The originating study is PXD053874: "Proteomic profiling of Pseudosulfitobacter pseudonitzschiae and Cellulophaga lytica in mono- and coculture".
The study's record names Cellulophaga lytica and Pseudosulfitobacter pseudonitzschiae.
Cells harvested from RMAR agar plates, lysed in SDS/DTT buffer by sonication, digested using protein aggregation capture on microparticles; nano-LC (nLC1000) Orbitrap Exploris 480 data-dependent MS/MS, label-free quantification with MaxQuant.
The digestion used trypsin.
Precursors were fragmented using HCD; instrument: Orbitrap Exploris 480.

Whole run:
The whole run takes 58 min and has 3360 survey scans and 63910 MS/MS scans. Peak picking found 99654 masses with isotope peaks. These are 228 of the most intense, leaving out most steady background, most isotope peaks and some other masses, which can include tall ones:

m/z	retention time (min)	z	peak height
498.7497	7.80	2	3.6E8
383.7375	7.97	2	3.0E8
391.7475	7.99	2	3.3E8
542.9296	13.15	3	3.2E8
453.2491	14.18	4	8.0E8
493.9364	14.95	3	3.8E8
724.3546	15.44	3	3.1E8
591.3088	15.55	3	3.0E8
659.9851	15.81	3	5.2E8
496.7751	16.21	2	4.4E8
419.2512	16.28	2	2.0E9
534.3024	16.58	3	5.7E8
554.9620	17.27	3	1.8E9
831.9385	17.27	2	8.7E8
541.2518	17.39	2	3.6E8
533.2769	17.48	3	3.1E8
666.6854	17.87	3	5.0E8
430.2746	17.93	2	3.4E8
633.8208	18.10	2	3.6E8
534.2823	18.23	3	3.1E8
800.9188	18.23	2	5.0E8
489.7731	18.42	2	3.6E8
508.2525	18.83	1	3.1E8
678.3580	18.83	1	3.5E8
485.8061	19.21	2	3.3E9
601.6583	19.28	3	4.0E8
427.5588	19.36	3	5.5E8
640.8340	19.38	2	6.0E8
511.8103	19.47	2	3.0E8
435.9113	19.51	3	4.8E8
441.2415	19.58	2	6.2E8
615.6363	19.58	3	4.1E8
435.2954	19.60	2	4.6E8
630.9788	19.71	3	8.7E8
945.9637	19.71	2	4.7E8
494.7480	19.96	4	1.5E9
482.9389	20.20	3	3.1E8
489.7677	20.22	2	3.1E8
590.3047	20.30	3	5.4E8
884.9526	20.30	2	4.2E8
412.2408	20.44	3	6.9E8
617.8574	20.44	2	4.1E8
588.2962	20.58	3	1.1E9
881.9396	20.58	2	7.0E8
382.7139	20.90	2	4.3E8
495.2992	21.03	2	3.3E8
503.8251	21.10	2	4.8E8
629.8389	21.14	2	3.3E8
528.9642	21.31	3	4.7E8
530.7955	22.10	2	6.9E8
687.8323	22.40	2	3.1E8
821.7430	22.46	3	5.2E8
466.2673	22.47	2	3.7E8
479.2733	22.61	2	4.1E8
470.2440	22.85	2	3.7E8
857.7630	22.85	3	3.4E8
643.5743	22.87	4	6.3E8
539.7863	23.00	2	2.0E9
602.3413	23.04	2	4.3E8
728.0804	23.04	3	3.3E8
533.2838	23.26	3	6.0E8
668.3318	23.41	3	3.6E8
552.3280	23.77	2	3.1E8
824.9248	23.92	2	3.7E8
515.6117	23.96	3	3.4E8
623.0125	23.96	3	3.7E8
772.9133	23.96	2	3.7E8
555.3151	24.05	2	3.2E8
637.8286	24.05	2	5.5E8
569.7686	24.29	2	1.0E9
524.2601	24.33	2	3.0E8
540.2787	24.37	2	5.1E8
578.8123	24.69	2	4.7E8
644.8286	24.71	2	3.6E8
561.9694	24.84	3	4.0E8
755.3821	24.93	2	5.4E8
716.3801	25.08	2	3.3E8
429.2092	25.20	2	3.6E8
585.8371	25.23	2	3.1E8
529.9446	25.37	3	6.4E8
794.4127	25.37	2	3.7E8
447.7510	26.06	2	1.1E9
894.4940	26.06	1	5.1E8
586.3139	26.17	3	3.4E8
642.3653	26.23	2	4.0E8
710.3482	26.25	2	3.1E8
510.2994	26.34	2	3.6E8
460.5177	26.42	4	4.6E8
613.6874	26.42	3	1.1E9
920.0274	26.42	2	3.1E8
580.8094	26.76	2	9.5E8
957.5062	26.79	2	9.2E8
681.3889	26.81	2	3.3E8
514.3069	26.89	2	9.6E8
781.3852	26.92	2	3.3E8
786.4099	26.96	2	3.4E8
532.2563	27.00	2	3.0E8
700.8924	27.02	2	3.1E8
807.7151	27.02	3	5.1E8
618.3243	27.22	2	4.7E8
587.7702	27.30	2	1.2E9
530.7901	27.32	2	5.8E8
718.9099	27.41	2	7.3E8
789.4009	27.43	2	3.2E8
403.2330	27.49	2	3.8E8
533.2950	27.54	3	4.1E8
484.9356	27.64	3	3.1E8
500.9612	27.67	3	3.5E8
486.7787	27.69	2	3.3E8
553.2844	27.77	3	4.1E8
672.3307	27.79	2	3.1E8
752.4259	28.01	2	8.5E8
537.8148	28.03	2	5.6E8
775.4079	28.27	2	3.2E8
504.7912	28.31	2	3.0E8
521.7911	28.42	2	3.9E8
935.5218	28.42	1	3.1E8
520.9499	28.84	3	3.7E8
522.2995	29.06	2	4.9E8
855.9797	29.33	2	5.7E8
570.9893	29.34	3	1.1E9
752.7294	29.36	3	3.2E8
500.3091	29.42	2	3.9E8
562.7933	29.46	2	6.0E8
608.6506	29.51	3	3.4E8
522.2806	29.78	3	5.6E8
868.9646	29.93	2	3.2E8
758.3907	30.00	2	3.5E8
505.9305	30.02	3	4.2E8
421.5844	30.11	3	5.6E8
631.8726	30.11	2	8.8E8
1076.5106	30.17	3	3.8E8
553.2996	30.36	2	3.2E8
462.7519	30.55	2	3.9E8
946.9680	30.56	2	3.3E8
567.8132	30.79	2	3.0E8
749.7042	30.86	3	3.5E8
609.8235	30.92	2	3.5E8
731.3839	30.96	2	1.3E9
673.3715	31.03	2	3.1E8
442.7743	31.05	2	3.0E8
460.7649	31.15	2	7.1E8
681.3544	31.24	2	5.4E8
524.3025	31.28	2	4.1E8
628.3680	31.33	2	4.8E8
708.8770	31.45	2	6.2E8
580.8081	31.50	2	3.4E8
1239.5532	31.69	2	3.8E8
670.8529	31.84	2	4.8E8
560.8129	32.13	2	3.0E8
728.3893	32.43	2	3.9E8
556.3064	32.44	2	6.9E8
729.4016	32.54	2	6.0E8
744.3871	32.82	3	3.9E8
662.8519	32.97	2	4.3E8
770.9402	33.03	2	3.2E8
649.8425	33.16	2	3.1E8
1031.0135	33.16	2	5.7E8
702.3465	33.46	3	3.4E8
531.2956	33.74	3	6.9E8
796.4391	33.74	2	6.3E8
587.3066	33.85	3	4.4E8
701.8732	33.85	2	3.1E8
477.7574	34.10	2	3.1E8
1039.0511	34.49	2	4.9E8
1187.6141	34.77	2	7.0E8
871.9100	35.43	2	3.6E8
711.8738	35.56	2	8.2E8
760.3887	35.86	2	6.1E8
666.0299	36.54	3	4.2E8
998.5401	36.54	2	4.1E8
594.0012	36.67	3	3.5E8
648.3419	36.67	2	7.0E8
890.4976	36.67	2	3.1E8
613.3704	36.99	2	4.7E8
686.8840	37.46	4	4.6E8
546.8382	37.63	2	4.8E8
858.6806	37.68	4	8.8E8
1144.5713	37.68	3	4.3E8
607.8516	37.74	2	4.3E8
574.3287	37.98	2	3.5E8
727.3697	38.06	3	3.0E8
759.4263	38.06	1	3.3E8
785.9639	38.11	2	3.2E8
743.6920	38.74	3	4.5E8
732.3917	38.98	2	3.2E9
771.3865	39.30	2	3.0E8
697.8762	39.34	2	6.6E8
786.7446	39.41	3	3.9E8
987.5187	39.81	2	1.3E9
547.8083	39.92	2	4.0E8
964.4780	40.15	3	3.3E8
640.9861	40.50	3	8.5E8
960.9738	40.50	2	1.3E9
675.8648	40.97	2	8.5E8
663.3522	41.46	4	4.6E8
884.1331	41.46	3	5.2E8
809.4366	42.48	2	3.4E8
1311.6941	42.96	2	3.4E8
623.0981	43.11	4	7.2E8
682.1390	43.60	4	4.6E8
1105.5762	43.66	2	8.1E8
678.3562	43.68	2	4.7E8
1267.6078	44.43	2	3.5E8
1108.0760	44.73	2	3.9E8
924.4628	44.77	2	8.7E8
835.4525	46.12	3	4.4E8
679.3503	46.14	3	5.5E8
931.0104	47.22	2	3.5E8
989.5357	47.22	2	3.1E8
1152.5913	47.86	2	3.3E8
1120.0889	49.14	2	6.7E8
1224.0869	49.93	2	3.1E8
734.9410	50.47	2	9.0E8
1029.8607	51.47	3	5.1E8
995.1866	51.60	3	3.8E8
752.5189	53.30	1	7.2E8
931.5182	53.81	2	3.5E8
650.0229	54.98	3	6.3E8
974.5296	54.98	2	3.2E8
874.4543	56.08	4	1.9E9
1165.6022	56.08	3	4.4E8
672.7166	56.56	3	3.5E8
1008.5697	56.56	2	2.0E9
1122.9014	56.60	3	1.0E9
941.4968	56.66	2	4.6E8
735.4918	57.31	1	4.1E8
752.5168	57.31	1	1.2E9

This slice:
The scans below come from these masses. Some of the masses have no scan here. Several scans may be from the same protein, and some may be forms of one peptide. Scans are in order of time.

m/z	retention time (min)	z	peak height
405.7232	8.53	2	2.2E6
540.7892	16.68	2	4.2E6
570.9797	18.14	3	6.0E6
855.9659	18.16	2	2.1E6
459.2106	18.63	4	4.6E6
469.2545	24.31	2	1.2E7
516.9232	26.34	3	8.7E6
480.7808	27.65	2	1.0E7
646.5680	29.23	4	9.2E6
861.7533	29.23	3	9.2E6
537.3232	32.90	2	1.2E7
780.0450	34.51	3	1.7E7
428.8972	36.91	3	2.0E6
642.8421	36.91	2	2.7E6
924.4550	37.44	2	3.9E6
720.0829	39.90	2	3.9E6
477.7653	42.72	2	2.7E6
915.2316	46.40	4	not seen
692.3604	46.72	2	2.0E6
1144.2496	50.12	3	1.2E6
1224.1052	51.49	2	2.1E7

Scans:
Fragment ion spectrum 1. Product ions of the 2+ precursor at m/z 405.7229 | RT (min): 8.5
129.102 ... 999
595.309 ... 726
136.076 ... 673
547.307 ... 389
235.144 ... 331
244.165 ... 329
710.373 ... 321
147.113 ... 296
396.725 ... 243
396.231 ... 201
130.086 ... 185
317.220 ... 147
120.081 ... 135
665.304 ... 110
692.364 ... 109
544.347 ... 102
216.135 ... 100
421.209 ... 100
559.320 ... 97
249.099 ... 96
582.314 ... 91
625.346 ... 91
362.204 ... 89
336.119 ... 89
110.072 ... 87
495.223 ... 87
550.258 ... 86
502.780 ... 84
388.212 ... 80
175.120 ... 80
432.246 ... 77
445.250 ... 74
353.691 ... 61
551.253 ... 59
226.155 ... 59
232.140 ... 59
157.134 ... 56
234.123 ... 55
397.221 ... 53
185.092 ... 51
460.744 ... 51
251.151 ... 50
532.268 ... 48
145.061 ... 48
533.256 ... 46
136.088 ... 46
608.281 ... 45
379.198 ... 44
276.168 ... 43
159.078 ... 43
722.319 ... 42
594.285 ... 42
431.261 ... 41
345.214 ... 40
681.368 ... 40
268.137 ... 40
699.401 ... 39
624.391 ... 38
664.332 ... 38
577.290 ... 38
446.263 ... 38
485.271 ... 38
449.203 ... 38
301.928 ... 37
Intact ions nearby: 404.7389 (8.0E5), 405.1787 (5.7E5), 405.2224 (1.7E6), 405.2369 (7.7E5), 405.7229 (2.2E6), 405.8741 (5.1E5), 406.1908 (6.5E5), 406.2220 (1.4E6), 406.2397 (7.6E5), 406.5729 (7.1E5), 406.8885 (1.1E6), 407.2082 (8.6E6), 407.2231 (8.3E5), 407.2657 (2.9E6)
Labelled peaks: {"129.102": "y1-H2O", "130.086": "y1-NH3", "136.076": "imm Y", "147.113": "y1", "216.135": "b2", "317.220": "y3", "336.119": "int(YDG)", "353.691": "y6-NH3²⁺", "362.204": "y6²⁺", "379.198": "b3", "432.246": "y4", "449.203": "int(YDGI)", "551.253": "b5", "595.309": "y5", "664.332": "b6"}
Peptide: SKYDGIK
Estimated confidence: 99%
Source protein: Deoxyribodipyrimidine photo-lyase (Celly_0463, F0R9H6)
Likely also present: VYTTTPK/2 at m/z 405.22, with y2 244.165, y3 345.214, y4 446.263, y5 547.307, y6 710.373

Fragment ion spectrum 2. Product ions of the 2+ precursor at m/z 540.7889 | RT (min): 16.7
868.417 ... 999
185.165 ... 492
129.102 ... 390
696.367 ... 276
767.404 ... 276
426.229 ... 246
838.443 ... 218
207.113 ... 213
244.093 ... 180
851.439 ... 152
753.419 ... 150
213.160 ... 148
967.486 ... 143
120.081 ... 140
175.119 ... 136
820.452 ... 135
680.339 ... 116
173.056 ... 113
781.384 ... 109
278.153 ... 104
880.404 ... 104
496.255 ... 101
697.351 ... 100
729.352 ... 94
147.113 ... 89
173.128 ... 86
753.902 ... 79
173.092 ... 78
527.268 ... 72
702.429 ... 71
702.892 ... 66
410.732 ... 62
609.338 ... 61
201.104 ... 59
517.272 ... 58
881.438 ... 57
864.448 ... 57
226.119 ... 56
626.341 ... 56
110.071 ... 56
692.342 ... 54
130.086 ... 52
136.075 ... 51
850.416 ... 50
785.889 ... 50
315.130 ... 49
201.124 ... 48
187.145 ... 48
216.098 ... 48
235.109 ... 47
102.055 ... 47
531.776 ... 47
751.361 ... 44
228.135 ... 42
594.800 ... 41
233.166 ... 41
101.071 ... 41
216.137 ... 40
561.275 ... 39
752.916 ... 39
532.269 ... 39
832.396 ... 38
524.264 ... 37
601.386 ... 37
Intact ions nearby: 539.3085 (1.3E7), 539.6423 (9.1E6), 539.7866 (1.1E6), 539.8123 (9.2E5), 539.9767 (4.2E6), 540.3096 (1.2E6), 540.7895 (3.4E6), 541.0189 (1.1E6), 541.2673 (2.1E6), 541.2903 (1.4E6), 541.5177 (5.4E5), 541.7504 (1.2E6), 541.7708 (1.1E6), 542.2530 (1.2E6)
Labelled peaks: {"102.055": "imm E", "136.075": "imm Y", "175.119": "y1", "185.165": "a2", "213.160": "b2", "517.272": "y4", "680.339": "y5", "781.384": "y6", "868.417": "y7", "967.486": "y8"}
Peptide: IVSTYNVER
Estimated confidence: 99%
Source protein: Deoxyribodipyrimidine photo-lyase (Celly_0463, F0R9H6)
Likely also present: DGAAASIYGTR/2 at m/z 541.27, with b2 173.056, b3 244.093, b4 315.130, y4 496.255, y5 609.338, y6 696.367, y7 767.404, y8 838.443

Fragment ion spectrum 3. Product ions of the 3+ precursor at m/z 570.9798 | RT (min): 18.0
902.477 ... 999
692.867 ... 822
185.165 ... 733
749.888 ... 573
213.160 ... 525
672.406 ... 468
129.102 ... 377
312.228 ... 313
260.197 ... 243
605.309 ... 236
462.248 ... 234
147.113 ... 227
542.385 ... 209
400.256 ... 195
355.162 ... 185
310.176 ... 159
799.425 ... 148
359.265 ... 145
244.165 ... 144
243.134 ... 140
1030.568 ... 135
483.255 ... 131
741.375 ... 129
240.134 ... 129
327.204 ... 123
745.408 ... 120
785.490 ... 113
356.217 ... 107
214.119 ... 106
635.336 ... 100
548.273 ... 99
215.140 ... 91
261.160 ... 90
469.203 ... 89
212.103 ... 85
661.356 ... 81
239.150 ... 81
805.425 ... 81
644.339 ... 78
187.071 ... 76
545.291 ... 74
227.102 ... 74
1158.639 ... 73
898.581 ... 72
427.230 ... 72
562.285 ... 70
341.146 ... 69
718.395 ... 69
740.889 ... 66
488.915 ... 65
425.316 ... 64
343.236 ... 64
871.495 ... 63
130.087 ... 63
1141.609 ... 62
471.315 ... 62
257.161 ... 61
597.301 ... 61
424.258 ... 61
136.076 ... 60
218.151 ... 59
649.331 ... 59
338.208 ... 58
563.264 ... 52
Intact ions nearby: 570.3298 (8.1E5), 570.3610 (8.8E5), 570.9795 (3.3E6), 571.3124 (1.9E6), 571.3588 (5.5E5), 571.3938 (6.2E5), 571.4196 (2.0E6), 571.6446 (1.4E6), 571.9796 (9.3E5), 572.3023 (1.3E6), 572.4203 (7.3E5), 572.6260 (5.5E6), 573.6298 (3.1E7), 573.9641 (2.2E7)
Labelled peaks: {"129.102": "y1-H2O", "130.087": "y1-NH3", "147.113": "y1", "185.165": "a2", "212.103": "int(NP)", "213.160": "b2", "214.119": "int(VN)", "227.102": "int(PE)", "257.161": "int(QK)", "260.197": "y2", "310.176": "b3-NH3", "327.204": "b3", "341.146": "int(NPE)", "355.162": "int(PEQ)", "424.258": "b4", "462.248": "y12³⁺", "469.203": "int(NPEQ)", "483.255": "int(PEQK)", "605.309": "y5", "635.336": "y11-H2O²⁺", "644.339": "y11²⁺", "692.867": "y12²⁺", "718.395": "y6", "740.889": "y13-H2O²⁺", "741.375": "y13-NH3²⁺", "749.888": "y13²⁺", "799.425": "y14²⁺", "805.425": "y7", "902.477": "y8", "1030.568": "y9", "1141.609": "y10-NH3", "1158.639": "y10"}
Peptide: IVNPEQKPSIGC[+71.0371]NIK
Estimated confidence: 90%
Source protein: Alkyl hydroperoxide reductase/ Thiol specific antioxidant/ Mal allergen (Celly_0134, F0RG09)

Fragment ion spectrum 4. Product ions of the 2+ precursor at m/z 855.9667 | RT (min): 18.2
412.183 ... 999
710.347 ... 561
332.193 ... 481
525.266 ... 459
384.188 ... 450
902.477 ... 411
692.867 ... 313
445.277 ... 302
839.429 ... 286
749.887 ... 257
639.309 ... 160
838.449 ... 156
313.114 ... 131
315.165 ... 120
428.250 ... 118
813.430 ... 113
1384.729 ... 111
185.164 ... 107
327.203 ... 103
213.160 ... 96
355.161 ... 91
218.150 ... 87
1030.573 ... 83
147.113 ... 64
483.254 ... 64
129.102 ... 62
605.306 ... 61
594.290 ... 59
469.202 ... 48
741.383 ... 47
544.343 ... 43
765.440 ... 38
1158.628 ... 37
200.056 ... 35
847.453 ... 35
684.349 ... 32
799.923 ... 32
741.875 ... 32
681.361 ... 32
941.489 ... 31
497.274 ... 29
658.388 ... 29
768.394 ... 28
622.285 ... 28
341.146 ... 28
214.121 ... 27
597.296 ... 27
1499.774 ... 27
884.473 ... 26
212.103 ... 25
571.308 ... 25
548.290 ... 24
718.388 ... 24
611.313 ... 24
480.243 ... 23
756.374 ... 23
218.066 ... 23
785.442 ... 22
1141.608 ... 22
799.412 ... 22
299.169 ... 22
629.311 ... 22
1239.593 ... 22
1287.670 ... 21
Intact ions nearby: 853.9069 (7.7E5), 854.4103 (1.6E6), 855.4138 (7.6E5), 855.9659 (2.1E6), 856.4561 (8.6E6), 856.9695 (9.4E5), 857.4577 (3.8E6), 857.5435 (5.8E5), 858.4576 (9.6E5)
The same neutral mass as scan 3, in a different charge state and at about the same time. The peaks in common include scan 3's y5, y6, y8, y9, y10, y12²⁺, y13²⁺ and y14²⁺.
Labelled peaks: {"129.102": "y1-H2O", "147.113": "y1", "185.164": "a2", "213.160": "b2", "327.203": "b3", "341.146": "int(NPE)", "355.161": "int(PEQ)", "469.202": "int(NPEQ)", "483.254": "int(PEQK)", "497.274": "b9²⁺", "548.290": "y4", "571.308": "y10-NH3²⁺", "605.306": "y5", "681.361": "b6", "684.349": "y12-NH3²⁺", "692.867": "y12²⁺", "718.388": "y6", "741.383": "y13-NH3²⁺", "749.887": "y13²⁺", "799.412": "y14²⁺", "847.453": "prec-NH3²⁺", "884.473": "y8-H2O", "902.477": "y8", "1030.573": "y9", "1141.608": "y10-NH3", "1158.628": "y10", "1287.670": "y11", "1384.729": "y12"}
Peptide: IVNPEQKPSIGC[+71.0371]NIK
Estimated confidence: 90%
Source protein: Alkyl hydroperoxide reductase/ Thiol specific antioxidant/ Mal allergen (Celly_0134, F0RG09)

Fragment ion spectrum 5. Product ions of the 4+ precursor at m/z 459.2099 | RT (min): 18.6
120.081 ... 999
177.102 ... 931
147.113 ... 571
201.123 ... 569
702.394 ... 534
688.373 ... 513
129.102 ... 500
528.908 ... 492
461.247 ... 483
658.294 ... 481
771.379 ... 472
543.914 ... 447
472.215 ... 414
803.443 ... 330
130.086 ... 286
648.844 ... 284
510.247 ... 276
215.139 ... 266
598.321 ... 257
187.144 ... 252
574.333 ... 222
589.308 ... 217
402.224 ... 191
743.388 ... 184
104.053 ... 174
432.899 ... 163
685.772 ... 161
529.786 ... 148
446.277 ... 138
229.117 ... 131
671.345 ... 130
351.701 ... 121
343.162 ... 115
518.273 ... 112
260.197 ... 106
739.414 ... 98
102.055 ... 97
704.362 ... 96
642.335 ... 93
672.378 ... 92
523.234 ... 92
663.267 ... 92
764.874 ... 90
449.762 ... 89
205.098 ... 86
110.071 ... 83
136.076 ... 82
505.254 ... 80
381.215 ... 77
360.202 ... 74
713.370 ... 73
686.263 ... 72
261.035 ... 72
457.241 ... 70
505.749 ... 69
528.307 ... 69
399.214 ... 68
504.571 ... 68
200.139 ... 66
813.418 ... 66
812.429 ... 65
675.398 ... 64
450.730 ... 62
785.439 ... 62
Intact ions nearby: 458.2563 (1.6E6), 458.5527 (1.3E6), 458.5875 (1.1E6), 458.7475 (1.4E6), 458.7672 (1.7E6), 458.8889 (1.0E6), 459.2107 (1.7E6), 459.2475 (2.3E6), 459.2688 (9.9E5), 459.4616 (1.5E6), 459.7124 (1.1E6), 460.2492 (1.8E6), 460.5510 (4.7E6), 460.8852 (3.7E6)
Labelled peaks: -
Peptide: no peptide assigned
Several fragments fit a peptide of similar m/z: LTLAHSFK/2 at m/z 458.77, with y1 147.113, b2 215.139, y3 381.215, y4 518.273, y5 589.308, y6 702.394, y7 803.443

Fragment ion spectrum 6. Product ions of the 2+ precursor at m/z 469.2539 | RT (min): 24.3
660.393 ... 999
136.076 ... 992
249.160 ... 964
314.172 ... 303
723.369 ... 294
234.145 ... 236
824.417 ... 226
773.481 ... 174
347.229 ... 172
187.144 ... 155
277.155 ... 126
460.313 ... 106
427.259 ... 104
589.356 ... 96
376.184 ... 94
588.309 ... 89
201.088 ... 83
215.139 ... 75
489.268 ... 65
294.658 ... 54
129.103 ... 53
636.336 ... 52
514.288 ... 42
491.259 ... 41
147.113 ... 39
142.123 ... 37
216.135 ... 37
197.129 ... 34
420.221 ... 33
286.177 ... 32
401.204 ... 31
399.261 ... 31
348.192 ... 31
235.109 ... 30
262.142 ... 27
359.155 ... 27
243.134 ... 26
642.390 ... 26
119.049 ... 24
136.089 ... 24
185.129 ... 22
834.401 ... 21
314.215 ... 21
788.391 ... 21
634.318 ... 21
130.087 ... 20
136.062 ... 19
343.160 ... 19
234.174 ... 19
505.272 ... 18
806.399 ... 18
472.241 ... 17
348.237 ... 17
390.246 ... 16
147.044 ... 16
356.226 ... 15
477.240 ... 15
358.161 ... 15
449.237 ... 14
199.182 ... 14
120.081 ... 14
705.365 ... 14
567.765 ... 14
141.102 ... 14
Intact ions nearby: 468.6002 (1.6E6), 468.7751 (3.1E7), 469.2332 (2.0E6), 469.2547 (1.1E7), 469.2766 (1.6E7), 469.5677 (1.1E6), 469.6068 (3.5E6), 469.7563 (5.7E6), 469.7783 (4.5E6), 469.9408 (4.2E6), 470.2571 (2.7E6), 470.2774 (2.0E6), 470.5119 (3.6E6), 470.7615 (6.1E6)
Labelled peaks: {"120.081": "imm F", "129.103": "y1-H2O", "130.087": "y1-NH3", "147.113": "y1", "187.144": "a2", "197.129": "b2-H2O", "215.139": "b2", "262.142": "y2", "359.155": "y3-NH3", "376.184": "y3", "449.237": "b4", "472.241": "y4-NH3", "489.268": "y4", "636.336": "y5", "705.365": "y6-H2O", "723.369": "y6", "806.399": "y7-H2O", "824.417": "y7"}
Peptide: ITSFLNDK
Estimated confidence: 99%
Source protein: Deoxyribodipyrimidine photo-lyase (Celly_0463, F0R9H6)
Likely also present: YIAEIISK/2 at m/z 468.77, with y2 234.145, b2 277.155, y3 347.229, b3 348.192, y4 460.313, y5 589.356, y6 660.393, y7 773.481

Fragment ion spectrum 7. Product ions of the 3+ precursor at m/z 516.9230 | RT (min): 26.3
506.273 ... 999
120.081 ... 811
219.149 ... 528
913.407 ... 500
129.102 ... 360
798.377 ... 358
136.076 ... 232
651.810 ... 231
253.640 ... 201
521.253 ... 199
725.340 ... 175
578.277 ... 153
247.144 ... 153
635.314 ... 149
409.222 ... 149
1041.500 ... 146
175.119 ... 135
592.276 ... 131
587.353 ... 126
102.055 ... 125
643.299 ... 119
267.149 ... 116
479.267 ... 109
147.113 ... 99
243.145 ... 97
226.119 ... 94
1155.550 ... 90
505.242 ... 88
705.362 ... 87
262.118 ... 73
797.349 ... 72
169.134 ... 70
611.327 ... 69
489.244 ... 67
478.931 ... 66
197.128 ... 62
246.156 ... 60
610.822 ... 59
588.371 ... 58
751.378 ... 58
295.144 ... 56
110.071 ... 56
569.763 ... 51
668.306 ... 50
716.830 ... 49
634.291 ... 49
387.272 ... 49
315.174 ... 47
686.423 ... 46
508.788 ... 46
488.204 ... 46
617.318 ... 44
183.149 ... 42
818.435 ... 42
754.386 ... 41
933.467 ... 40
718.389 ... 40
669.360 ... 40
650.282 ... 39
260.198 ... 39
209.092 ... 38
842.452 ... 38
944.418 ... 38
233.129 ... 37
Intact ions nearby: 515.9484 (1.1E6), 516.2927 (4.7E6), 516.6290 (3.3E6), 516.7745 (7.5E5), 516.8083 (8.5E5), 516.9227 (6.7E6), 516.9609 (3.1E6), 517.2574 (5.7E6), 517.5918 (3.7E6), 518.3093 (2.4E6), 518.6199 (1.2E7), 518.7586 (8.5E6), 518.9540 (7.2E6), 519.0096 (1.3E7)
Labelled peaks: {"102.055": "imm E", "120.081": "imm F", "136.076": "imm Y", "175.119": "y1", "219.149": "a2", "243.145": "int(NK)", "246.156": "y2", "247.144": "b2", "253.640": "y4²⁺", "262.118": "int(FN)", "267.149": "int(FF-CO)", "295.144": "int(FF)", "409.222": "y3", "489.244": "y4-NH3", "505.242": "int(FNKD)", "506.273": "y4", "521.253": "y8²⁺", "569.763": "y9-NH3²⁺", "578.277": "y9²⁺", "635.314": "y5", "643.299": "b10-H2O²⁺", "651.810": "y10²⁺", "716.830": "y11-NH3²⁺", "725.340": "y11²⁺", "751.378": "b6", "798.377": "y6", "913.407": "y7", "1041.500": "y8", "1155.550": "y9"}
Peptide: VFFNKDYEPYAR
Estimated confidence: 99%
Source protein: Deoxyribodipyrimidine photo-lyase (Celly_0463, F0R9H6)

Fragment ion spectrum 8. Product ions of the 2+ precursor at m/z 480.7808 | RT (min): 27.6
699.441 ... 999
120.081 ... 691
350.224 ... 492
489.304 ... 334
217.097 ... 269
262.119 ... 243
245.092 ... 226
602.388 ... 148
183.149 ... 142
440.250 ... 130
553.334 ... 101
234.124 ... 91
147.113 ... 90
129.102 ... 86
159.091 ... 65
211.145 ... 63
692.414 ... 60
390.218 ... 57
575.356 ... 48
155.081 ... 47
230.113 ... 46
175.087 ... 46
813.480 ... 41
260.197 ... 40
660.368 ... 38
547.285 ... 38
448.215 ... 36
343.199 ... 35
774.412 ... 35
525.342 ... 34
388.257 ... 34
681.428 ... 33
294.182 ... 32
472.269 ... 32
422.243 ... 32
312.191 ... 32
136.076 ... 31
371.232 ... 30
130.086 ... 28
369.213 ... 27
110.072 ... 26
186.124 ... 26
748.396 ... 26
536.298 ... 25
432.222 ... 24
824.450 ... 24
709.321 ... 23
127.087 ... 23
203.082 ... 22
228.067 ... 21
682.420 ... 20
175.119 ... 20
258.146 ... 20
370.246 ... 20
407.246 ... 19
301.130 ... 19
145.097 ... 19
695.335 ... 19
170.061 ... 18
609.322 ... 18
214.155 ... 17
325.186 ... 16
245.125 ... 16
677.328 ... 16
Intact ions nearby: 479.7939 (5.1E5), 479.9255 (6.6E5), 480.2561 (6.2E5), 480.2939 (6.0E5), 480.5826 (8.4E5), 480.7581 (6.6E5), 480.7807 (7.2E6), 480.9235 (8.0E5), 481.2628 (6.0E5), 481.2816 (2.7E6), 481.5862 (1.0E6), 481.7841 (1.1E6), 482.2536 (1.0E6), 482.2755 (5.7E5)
Labelled peaks: {"120.081": "imm F", "129.102": "y1-H2O", "130.086": "y1-NH3", "147.113": "y1", "183.149": "int(PI-CO)", "211.145": "int(PI)", "230.113": "int(TQ)", "234.124": "a2", "245.092": "b2-NH3", "260.197": "y2", "262.119": "b2", "294.182": "int(PIT-H2O)", "312.191": "int(PIT)", "325.186": "int(NPI)", "343.199": "int(ITQ)", "350.224": "y6²⁺", "370.246": "y3-H2O", "371.232": "y3-NH3", "388.257": "y3", "407.246": "y7²⁺", "440.250": "int(PITQ)", "472.269": "prec-NH3²⁺", "489.304": "y4", "553.334": "int(PITQL)", "602.388": "y5", "681.428": "y6-H2O", "682.420": "y6-NH3", "699.441": "y6", "813.480": "y7"}
Peptide: FNPITQLK
Estimated confidence: 99%
Source protein: Deoxyribodipyrimidine photo-lyase (Celly_0463, F0R9H6)

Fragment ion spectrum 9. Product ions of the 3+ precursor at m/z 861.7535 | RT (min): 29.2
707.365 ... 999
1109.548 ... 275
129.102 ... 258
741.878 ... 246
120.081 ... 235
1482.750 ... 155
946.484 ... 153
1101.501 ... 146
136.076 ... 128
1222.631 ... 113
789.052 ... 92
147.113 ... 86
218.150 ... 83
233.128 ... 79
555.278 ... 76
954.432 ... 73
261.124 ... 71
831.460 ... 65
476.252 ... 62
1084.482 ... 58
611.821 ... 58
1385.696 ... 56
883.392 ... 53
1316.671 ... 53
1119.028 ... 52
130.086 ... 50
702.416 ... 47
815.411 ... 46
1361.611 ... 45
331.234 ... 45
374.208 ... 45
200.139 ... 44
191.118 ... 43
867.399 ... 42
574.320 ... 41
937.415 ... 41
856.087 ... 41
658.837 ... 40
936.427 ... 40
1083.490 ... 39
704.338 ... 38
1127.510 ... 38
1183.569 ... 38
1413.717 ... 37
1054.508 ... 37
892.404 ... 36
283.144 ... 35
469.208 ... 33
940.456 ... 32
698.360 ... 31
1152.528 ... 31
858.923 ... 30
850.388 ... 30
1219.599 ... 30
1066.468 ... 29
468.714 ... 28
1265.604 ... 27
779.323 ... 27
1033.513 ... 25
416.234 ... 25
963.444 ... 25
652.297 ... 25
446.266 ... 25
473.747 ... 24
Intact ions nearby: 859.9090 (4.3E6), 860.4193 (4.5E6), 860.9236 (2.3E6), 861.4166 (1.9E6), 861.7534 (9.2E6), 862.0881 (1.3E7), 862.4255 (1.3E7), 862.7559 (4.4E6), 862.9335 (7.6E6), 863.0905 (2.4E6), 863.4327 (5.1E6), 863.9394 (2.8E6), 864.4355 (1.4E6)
Labelled peaks: {"120.081": "imm F", "129.102": "y1-H2O", "130.086": "y1-NH3", "136.076": "imm Y", "147.113": "y1", "191.118": "a2", "200.139": "y2-H2O", "218.150": "y2", "233.128": "int(PY-CO)", "261.124": "int(PY)", "331.234": "y3", "374.208": "int(PYL)", "416.234": "y7²⁺", "446.266": "y4", "468.714": "b8-H2O²⁺", "469.208": "b8-NH3²⁺", "473.747": "y8²⁺", "476.252": "b4", "555.278": "y9²⁺", "574.320": "y5", "611.821": "y10²⁺", "652.297": "int(PYLYD)", "702.416": "y6", "704.338": "b6", "741.878": "y12²⁺", "789.052": "y19³⁺", "815.411": "y13²⁺", "831.460": "y7", "858.923": "y14²⁺", "867.399": "b7", "936.427": "b8-H2O", "937.415": "b8-NH3", "940.456": "y15²⁺", "946.484": "y8", "954.432": "b8", "1054.508": "y17²⁺", "1083.490": "b9-H2O", "1084.482": "b9-NH3", "1101.501": "b9", "1109.548": "y9", "1119.028": "y18²⁺", "1222.631": "y10", "1361.611": "b11", "1385.696": "y11", "1482.750": "y12"}
Peptide: FAKENNYSFPYLYDEKQDIAK
Estimated confidence: 99%
Source protein: Alkyl hydroperoxide reductase/ Thiol specific antioxidant/ Mal allergen (Celly_0134, F0RG09)

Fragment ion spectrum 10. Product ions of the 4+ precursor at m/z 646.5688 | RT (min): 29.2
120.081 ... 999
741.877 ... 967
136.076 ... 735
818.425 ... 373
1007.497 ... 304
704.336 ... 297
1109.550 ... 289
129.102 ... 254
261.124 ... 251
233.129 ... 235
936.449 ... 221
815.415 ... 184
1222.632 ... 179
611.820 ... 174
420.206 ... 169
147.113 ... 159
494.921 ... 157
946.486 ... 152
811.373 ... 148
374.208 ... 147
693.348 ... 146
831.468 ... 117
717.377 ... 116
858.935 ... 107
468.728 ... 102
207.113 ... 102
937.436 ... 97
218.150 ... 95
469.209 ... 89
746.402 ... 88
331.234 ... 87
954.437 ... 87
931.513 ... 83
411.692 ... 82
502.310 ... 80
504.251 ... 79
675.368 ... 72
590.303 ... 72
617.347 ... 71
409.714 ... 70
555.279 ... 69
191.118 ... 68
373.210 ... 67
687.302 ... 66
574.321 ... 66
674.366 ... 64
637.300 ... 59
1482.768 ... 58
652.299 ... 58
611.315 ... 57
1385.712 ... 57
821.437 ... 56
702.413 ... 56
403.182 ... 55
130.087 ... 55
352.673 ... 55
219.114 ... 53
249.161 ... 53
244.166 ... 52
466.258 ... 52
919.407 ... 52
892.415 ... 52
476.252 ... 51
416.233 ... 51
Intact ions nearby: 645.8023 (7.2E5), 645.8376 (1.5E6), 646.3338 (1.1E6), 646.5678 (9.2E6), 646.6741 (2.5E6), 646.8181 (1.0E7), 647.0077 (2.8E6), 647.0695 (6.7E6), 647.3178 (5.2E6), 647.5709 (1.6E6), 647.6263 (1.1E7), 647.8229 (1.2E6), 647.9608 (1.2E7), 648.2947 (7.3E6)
Same neutral mass as scan 9, at another charge and at about the same time. The peaks in common include scan 9's y9²⁺, y10, y10²⁺, y11, y12, y12²⁺, y13²⁺ and y14²⁺.
Labelled peaks: {"120.081": "imm F", "129.102": "y1-H2O", "130.087": "y1-NH3", "136.076": "imm Y", "147.113": "y1", "191.118": "a2", "218.150": "y2", "219.114": "b2", "233.129": "int(PY-CO)", "261.124": "int(PY)", "331.234": "y3", "352.673": "b6²⁺", "374.208": "int(PYL)", "416.233": "y7²⁺", "469.209": "b8-NH3²⁺", "476.252": "b4", "494.921": "y12³⁺", "555.279": "y9²⁺", "574.321": "y5", "590.303": "b5", "611.820": "y10²⁺", "652.299": "int(PYLYD)", "687.302": "b6-NH3", "693.348": "y11²⁺", "702.413": "y6", "704.336": "b6", "741.877": "y12²⁺", "815.415": "y13²⁺", "831.468": "y7", "858.935": "y14²⁺", "946.486": "y8", "954.437": "b8", "1109.550": "y9", "1222.632": "y10", "1385.712": "y11", "1482.768": "y12"}
Peptide: FAKENNYSFPYLYDEKQDIAK
Estimated confidence: 99%
Source protein: Alkyl hydroperoxide reductase/ Thiol specific antioxidant/ Mal allergen (Celly_0134, F0RG09)

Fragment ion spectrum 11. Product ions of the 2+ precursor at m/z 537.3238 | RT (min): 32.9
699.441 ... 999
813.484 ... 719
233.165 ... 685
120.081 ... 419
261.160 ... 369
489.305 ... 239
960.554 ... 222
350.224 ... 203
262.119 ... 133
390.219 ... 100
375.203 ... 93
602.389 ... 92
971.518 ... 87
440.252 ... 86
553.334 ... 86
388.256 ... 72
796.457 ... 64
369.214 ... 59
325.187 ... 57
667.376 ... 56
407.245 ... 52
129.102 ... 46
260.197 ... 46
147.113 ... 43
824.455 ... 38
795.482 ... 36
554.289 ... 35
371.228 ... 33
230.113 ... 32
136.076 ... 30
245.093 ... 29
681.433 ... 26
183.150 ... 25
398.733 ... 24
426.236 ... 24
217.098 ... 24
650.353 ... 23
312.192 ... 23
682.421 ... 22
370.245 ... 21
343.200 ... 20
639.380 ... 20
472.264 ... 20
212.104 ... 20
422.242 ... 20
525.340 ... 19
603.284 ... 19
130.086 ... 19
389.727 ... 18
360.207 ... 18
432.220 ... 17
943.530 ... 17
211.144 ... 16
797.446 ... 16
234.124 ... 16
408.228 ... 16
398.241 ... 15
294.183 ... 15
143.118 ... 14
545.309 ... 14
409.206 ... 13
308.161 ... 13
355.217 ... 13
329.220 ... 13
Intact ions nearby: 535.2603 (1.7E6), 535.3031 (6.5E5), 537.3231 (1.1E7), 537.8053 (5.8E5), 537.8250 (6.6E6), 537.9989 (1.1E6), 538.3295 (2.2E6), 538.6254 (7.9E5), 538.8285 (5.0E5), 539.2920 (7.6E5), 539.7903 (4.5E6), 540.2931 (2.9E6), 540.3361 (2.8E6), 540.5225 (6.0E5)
Compared with scan 8, this peptide measures about 113.09 Da heavier. Recurring here: that scan's y2, y3, y4, y5, y6, y6²⁺, y7 and y7²⁺. Shifted by that mass: that scan's b2 to 375.203 (b3 here).
Labelled peaks: {"120.081": "imm F", "129.102": "y1-H2O", "130.086": "y1-NH3", "147.113": "y1", "183.150": "int(PI-CO)", "211.144": "int(PI)", "212.104": "int(NP)", "230.113": "int(TQ)", "233.165": "a2", "234.124": "int(FN-CO)", "260.197": "y2", "261.160": "b2", "262.119": "int(FN)", "294.183": "int(PIT-H2O)", "312.192": "int(PIT)", "325.187": "int(NPI)", "343.200": "int(ITQ)", "350.224": "y6²⁺", "370.245": "y3-H2O", "371.228": "y3-NH3", "375.203": "b3", "388.256": "y3", "398.241": "y7-H2O²⁺", "398.733": "y7-NH3²⁺", "407.245": "y7²⁺", "426.236": "int(NPIT)", "440.252": "int(PITQ)", "489.305": "y4", "553.334": "int(PITQL)", "602.389": "y5", "681.433": "y6-H2O", "699.441": "y6", "796.457": "y7-NH3", "813.484": "y7", "943.530": "y8-NH3", "960.554": "y8"}
Peptide: IFNPITQLK
Estimated confidence: 99%
Source protein: Deoxyribodipyrimidine photo-lyase (Celly_0463, F0R9H6)

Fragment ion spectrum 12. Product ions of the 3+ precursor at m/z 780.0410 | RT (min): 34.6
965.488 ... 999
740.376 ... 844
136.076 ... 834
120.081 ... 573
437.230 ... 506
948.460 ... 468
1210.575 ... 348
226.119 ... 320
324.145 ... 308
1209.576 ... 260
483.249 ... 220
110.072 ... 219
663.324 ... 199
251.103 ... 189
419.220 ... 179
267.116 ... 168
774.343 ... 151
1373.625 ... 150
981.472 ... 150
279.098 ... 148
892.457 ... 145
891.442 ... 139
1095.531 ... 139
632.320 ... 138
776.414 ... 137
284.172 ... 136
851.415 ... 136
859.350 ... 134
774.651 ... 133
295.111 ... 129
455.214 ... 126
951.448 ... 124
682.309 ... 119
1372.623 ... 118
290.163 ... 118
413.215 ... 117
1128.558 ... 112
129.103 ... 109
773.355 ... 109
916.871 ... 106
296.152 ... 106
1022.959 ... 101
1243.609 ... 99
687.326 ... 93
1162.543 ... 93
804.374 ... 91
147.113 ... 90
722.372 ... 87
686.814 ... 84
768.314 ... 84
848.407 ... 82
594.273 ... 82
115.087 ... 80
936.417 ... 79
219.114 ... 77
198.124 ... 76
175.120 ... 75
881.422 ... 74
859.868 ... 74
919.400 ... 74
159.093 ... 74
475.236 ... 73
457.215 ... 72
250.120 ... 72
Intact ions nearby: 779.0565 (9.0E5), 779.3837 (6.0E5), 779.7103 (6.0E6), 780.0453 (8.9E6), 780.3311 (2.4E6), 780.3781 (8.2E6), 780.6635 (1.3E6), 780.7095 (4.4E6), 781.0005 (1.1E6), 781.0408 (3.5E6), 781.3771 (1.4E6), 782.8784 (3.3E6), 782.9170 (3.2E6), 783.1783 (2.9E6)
Labelled peaks: {"110.072": "imm H", "120.081": "imm F", "129.103": "y1-H2O", "136.076": "imm Y", "147.113": "y1", "159.093": "imm W", "198.124": "int(PQ-CO)", "226.119": "int(PQ)", "251.103": "int(N[+0.9840]Y-CO)", "279.098": "int(N[+0.9840]Y)", "284.172": "y2", "296.152": "a2", "324.145": "b2", "413.215": "y3", "419.220": "b3-H2O", "437.230": "b3", "455.214": "int(PELD)", "457.215": "int(PMVE)", "483.249": "y8²⁺", "594.273": "int(PMVEH)", "663.324": "b5", "686.814": "y11-H2O²⁺", "687.326": "y11-NH3²⁺", "722.372": "y6-H2O", "740.376": "y6", "776.414": "b6", "848.407": "b14²⁺", "851.415": "y7-NH3", "891.442": "b7", "948.460": "b8", "951.448": "y16²⁺", "965.488": "y8", "1095.531": "b9", "1128.558": "y9", "1210.575": "b10", "1372.623": "y11-H2O", "1373.625": "b11"}
Peptide: HWIPELDGFN[+0.9840]YPQPMVEHK
Estimated confidence: 90%
Competing matches: HWIPELDGFNYPQPMVEHK at M+1 - 5%
The extra dalton could be deamidation or an isotope peak.
Source protein: Deoxyribodipyrimidine photo-lyase (Celly_0463, F0R9H6)

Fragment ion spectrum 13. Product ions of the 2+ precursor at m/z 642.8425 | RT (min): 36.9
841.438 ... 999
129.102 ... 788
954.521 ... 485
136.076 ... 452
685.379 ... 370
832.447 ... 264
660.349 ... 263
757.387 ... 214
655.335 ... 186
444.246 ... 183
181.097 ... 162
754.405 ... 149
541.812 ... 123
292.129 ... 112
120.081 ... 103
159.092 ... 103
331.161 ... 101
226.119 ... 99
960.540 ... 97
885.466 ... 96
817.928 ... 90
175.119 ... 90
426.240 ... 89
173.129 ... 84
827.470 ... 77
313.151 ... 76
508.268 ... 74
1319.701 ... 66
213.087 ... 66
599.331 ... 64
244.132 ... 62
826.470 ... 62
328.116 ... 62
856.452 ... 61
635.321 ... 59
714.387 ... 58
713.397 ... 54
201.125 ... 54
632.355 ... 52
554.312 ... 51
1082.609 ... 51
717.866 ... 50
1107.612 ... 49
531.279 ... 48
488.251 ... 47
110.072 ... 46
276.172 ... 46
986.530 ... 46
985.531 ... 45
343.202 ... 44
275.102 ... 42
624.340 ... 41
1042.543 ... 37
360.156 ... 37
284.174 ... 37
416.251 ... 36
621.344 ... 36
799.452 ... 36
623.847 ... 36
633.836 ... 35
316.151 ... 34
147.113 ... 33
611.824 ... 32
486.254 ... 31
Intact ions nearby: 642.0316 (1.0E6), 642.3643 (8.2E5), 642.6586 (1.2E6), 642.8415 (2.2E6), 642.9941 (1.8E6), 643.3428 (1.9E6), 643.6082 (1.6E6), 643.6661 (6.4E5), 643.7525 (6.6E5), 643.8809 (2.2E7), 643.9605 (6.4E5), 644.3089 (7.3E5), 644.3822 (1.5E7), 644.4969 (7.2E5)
Labelled peaks: {"120.081": "imm F", "159.092": "imm W", "175.119": "y1", "313.151": "b3-H2O", "331.161": "b3", "416.251": "a4", "426.240": "b4-H2O", "444.246": "b4", "508.268": "y3", "531.279": "b5", "541.812": "y8²⁺", "599.331": "y9²⁺", "633.836": "prec-H2O²⁺", "655.335": "y4", "754.405": "y5", "841.438": "y6", "954.521": "y7", "1082.609": "y8"}
Peptide: SDKISVFWFR
Estimated confidence: 99%
Source protein: Deoxyribodipyrimidine photo-lyase (Celly_0463, F0R9H6)

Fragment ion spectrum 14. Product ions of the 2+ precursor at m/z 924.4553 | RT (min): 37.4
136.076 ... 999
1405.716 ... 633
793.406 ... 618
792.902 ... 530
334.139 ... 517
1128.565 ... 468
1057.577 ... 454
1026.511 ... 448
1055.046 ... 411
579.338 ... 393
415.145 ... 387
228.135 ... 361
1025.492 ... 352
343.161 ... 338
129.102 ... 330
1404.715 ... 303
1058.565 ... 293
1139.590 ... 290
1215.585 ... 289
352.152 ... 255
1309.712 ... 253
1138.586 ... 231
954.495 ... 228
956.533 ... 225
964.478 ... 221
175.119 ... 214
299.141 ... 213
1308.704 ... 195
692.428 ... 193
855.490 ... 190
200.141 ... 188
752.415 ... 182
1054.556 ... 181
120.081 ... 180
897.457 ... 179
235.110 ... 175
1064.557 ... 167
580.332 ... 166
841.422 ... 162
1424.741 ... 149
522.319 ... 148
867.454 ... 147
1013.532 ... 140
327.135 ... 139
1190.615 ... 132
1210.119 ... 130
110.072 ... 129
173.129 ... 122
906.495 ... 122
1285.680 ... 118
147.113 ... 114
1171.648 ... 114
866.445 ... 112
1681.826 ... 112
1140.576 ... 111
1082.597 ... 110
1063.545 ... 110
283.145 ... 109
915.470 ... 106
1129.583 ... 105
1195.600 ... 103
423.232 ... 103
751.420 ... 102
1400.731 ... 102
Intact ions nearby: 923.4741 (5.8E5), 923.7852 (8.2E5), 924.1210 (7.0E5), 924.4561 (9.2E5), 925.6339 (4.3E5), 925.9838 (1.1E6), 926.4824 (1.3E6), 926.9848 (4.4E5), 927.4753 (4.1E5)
Labelled peaks: {"110.072": "imm H", "120.081": "imm F", "136.076": "imm Y", "175.119": "y1", "235.110": "a2", "415.145": "int(PSDD)", "522.319": "y4", "579.338": "y5", "692.428": "y6", "792.902": "y14²⁺", "793.406": "y14²⁺ isotope", "855.490": "y7", "866.445": "y15²⁺", "956.533": "y8", "1057.577": "y9", "1285.680": "y11", "1400.731": "y12"}
Peptide: DFPSDDITTYLGPHLR at M+1
Estimated confidence: 99%
Source protein: Deoxyribodipyrimidine photo-lyase (Celly_0463, F0R9H6)

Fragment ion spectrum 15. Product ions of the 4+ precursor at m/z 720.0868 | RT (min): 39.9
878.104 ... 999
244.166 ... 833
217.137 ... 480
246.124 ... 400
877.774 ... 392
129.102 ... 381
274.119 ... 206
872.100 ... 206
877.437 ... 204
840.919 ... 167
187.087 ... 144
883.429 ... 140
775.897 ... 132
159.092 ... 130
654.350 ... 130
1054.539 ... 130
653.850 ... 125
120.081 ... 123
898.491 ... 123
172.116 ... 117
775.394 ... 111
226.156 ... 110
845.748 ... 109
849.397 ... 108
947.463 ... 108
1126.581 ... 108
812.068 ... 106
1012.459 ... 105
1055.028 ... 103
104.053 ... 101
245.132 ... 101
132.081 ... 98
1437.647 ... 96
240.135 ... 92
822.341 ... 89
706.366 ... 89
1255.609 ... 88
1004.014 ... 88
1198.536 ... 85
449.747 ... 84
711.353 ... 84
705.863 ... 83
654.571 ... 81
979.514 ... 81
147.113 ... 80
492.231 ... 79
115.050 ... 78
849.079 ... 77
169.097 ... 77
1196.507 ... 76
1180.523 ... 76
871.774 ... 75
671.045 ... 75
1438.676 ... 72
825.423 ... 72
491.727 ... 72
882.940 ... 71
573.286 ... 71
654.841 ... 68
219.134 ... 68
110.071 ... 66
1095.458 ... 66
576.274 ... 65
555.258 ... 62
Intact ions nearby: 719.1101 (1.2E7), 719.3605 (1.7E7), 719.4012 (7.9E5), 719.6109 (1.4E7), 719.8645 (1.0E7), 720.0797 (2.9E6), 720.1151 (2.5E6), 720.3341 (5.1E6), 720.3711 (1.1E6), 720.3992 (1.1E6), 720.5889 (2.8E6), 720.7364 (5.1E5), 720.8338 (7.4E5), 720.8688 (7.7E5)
Labelled peaks: -
Peptide: no reliable match

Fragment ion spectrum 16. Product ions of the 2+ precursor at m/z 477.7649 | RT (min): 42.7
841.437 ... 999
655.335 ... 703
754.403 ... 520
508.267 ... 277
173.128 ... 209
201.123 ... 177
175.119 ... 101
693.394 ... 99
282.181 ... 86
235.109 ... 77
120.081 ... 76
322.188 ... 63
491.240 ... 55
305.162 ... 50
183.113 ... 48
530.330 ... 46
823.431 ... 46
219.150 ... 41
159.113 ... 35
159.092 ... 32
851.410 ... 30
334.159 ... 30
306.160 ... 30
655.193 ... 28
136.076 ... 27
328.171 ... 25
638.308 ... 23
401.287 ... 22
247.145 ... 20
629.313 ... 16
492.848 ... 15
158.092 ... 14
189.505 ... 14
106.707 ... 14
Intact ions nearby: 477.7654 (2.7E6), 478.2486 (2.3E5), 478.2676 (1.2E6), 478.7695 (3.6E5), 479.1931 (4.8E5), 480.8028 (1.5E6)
Relative to scan 13, this peptide measures about 330.16 Da lighter. Shared peaks include that scan's y1, y3, y4, y5 and y6. Moved by the same mass: that scan's b5 to 201.123 (b2 here).
Labelled peaks: {"120.081": "imm F", "158.092": "y1-NH3", "159.092": "imm W", "173.128": "a2", "175.119": "y1", "183.113": "b2-H2O", "201.123": "b2", "219.150": "int(VF-CO)", "247.145": "int(VF)", "282.181": "b3-H2O", "305.162": "y2-NH3", "322.188": "y2", "328.171": "y4²⁺", "491.240": "y3-NH3", "508.267": "y3", "638.308": "y4-NH3", "655.335": "y4", "754.403": "y5", "823.431": "y6-H2O", "841.437": "y6"}
Peptide: ISVFWFR
Estimated confidence: 99%
Source protein: Deoxyribodipyrimidine photo-lyase (Celly_0463, F0R9H6)

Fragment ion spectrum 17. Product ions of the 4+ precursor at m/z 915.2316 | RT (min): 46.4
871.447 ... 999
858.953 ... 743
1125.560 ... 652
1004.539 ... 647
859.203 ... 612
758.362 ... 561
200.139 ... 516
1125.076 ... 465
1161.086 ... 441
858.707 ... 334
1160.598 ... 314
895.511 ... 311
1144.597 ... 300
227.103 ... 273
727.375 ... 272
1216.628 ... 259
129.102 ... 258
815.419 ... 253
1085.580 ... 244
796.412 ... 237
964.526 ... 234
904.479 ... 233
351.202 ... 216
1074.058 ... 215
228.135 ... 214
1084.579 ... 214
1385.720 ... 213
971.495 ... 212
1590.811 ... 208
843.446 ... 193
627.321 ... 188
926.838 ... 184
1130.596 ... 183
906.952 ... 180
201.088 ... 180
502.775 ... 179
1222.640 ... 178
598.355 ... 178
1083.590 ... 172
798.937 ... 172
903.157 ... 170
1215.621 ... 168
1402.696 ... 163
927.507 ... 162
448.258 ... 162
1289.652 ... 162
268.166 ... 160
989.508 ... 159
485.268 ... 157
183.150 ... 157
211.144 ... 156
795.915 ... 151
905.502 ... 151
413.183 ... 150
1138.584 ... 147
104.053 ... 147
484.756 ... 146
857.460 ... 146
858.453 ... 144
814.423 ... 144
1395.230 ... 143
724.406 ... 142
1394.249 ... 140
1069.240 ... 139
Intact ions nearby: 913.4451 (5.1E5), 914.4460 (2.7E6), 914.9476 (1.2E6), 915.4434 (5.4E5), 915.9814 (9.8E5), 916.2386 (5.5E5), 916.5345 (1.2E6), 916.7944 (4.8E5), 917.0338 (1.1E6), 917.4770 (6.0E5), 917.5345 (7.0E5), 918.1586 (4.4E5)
Labelled peaks: {"104.053": "imm M", "129.102": "y1-H2O", "268.166": "int(PLG)", "484.756": "b9²⁺", "627.321": "b6", "727.375": "y6", "758.362": "b7", "843.446": "a8", "871.447": "b8", "1125.076": "y20²⁺", "1160.598": "y21²⁺", "1222.640": "b12-NH3", "1385.720": "y26-NH3²⁺"}
Peptide: ARTPSNMLPLGTVAPSFTLLDTTTNTMVSLENHK
Estimated confidence: 60%
Competing matches: something unlisted - 40%
Source protein: Alkyl hydroperoxide reductase/ Thiol specific antioxidant/ Mal allergen (Celly_0134, F0RG09), if the peptide is right

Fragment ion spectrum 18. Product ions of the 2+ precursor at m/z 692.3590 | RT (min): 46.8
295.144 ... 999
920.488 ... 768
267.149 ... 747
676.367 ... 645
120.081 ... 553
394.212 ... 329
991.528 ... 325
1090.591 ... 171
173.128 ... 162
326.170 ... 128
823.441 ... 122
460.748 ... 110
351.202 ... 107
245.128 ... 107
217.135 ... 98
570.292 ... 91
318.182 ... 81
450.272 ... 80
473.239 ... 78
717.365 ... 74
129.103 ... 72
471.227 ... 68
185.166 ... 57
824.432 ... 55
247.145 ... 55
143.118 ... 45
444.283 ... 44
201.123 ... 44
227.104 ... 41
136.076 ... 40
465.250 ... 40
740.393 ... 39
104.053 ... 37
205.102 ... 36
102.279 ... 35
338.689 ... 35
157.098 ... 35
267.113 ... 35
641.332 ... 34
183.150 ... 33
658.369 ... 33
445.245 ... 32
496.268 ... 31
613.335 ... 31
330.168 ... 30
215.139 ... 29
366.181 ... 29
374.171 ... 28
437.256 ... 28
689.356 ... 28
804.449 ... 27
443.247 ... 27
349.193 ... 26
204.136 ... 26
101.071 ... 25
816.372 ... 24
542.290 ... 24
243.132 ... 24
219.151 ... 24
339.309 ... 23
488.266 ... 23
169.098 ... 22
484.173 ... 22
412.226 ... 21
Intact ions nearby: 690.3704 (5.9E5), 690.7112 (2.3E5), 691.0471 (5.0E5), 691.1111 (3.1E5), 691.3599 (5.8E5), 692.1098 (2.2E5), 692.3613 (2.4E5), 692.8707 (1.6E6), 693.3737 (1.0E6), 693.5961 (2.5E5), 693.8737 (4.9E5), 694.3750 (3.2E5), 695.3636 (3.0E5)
Labelled peaks: -
Peptide: no peptide assigned

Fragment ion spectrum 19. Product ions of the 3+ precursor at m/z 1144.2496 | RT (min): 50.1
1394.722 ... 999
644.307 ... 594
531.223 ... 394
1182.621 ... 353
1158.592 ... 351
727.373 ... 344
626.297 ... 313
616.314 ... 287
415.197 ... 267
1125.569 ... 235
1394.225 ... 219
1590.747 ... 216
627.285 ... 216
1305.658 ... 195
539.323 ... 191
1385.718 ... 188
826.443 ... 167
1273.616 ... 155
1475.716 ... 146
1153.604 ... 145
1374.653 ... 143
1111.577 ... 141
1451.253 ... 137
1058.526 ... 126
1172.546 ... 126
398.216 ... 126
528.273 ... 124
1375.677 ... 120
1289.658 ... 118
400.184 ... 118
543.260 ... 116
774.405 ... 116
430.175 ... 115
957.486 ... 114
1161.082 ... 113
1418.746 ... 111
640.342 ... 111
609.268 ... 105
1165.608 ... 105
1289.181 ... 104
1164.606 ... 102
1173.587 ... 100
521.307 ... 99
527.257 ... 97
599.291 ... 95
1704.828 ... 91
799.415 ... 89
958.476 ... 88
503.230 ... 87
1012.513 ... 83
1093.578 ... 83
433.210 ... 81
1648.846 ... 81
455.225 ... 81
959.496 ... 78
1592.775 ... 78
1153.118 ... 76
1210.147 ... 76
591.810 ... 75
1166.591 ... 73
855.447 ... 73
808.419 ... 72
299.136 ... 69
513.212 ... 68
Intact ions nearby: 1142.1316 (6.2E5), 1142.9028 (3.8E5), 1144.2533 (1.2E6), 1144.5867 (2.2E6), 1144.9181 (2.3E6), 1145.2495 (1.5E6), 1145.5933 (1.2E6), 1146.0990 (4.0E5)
Labelled peaks: {"299.136": "int(PSN)", "398.216": "y3", "400.184": "b4", "430.175": "int(PSNM)", "433.210": "int(PSFT)", "503.230": "a5", "513.212": "b5-H2O", "527.257": "y4", "531.223": "b5", "539.323": "int(PLGTVA)", "543.260": "int(PSNML)", "616.314": "a6", "626.297": "b6-H2O", "627.285": "b6-NH3", "640.342": "y5", "644.307": "b6", "727.373": "y6", "808.419": "y7-H2O", "826.443": "y7", "957.486": "y8", "959.496": "y17²⁺", "1012.513": "b10", "1058.526": "y9", "1093.578": "b11-H2O", "1111.577": "b11", "1164.606": "b12-H2O", "1165.608": "b12-NH3", "1182.621": "b12", "1273.616": "y11", "1374.653": "y12", "1385.718": "y26-NH3²⁺", "1394.225": "y26²⁺", "1475.716": "y13", "1590.747": "y14"}
Peptide: TPSNMLPLGTVAPSFTLLDTTTNTMVSLENHK
Estimated confidence: 99%
Source protein: Alkyl hydroperoxide reductase/ Thiol specific antioxidant/ Mal allergen (Celly_0134, F0RG09)

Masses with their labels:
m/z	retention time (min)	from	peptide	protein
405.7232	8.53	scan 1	SKYDGIK	Deoxyribodipyrimidine photo-lyase (F0R9H6)
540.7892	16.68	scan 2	IVSTYNVER	Deoxyribodipyrimidine photo-lyase (F0R9H6)
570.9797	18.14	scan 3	IVNPEQKPSIGC[+71.0371]NIK	Alkyl hydroperoxide reductase/ Thiol specific antioxidant/ Mal allergen (F0RG09)
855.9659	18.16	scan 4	IVNPEQKPSIGC[+71.0371]NIK	Alkyl hydroperoxide reductase/ Thiol specific antioxidant/ Mal allergen (F0RG09)
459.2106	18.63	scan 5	no label	-
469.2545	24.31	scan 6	ITSFLNDK	Deoxyribodipyrimidine photo-lyase (F0R9H6)
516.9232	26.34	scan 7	VFFNKDYEPYAR	Deoxyribodipyrimidine photo-lyase (F0R9H6)
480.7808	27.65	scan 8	FNPITQLK	Deoxyribodipyrimidine photo-lyase (F0R9H6)
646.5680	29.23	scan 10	FAKENNYSFPYLYDEKQDIAK	Alkyl hydroperoxide reductase/ Thiol specific antioxidant/ Mal allergen (F0RG09)
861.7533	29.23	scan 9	FAKENNYSFPYLYDEKQDIAK	Alkyl hydroperoxide reductase/ Thiol specific antioxidant/ Mal allergen (F0RG09)
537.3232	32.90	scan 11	IFNPITQLK	Deoxyribodipyrimidine photo-lyase (F0R9H6)
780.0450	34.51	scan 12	HWIPELDGFN[+0.9840]YPQPMVEHK	Deoxyribodipyrimidine photo-lyase (F0R9H6)
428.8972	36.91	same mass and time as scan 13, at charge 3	SDKISVFWFR	Deoxyribodipyrimidine photo-lyase (F0R9H6)
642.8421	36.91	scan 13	SDKISVFWFR	Deoxyribodipyrimidine photo-lyase (F0R9H6)
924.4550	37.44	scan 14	DFPSDDITTYLGPHLR at M+1	Deoxyribodipyrimidine photo-lyase (F0R9H6)
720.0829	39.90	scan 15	no label	-
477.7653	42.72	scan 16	ISVFWFR	Deoxyribodipyrimidine photo-lyase (F0R9H6)
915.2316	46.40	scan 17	ARTPSNMLPLGTVAPSFTLLDTTTNTMVSLENHK (uncertain)	Alkyl hydroperoxide reductase/ Thiol specific antioxidant/ Mal allergen (F0RG09), if the peptide is right
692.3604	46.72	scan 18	no label	-
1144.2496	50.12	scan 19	TPSNMLPLGTVAPSFTLLDTTTNTMVSLENHK	Alkyl hydroperoxide reductase/ Thiol specific antioxidant/ Mal allergen (F0RG09)
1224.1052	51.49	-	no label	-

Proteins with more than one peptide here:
- Scans 1, 2, 6, 7, 8, 11, 12, 13, 14 and 16: 10 peptides of Deoxyribodipyrimidine photo-lyase (Celly_0463, F0R9H6). These scans cover residues 2-11, 88-108, 114-121, 215-230, 277-283, 376-384 and 395-413 of its 429 residues.
- Scans 3, 4, 9, 10 and 19: 3 peptides of Alkyl hydroperoxide reductase/ Thiol specific antioxidant/ Mal allergen (Celly_0134, F0RG09). These scans cover residues 4-35, 95-115 and 168-182 of its 184 residues. Scan 17 may belong here too.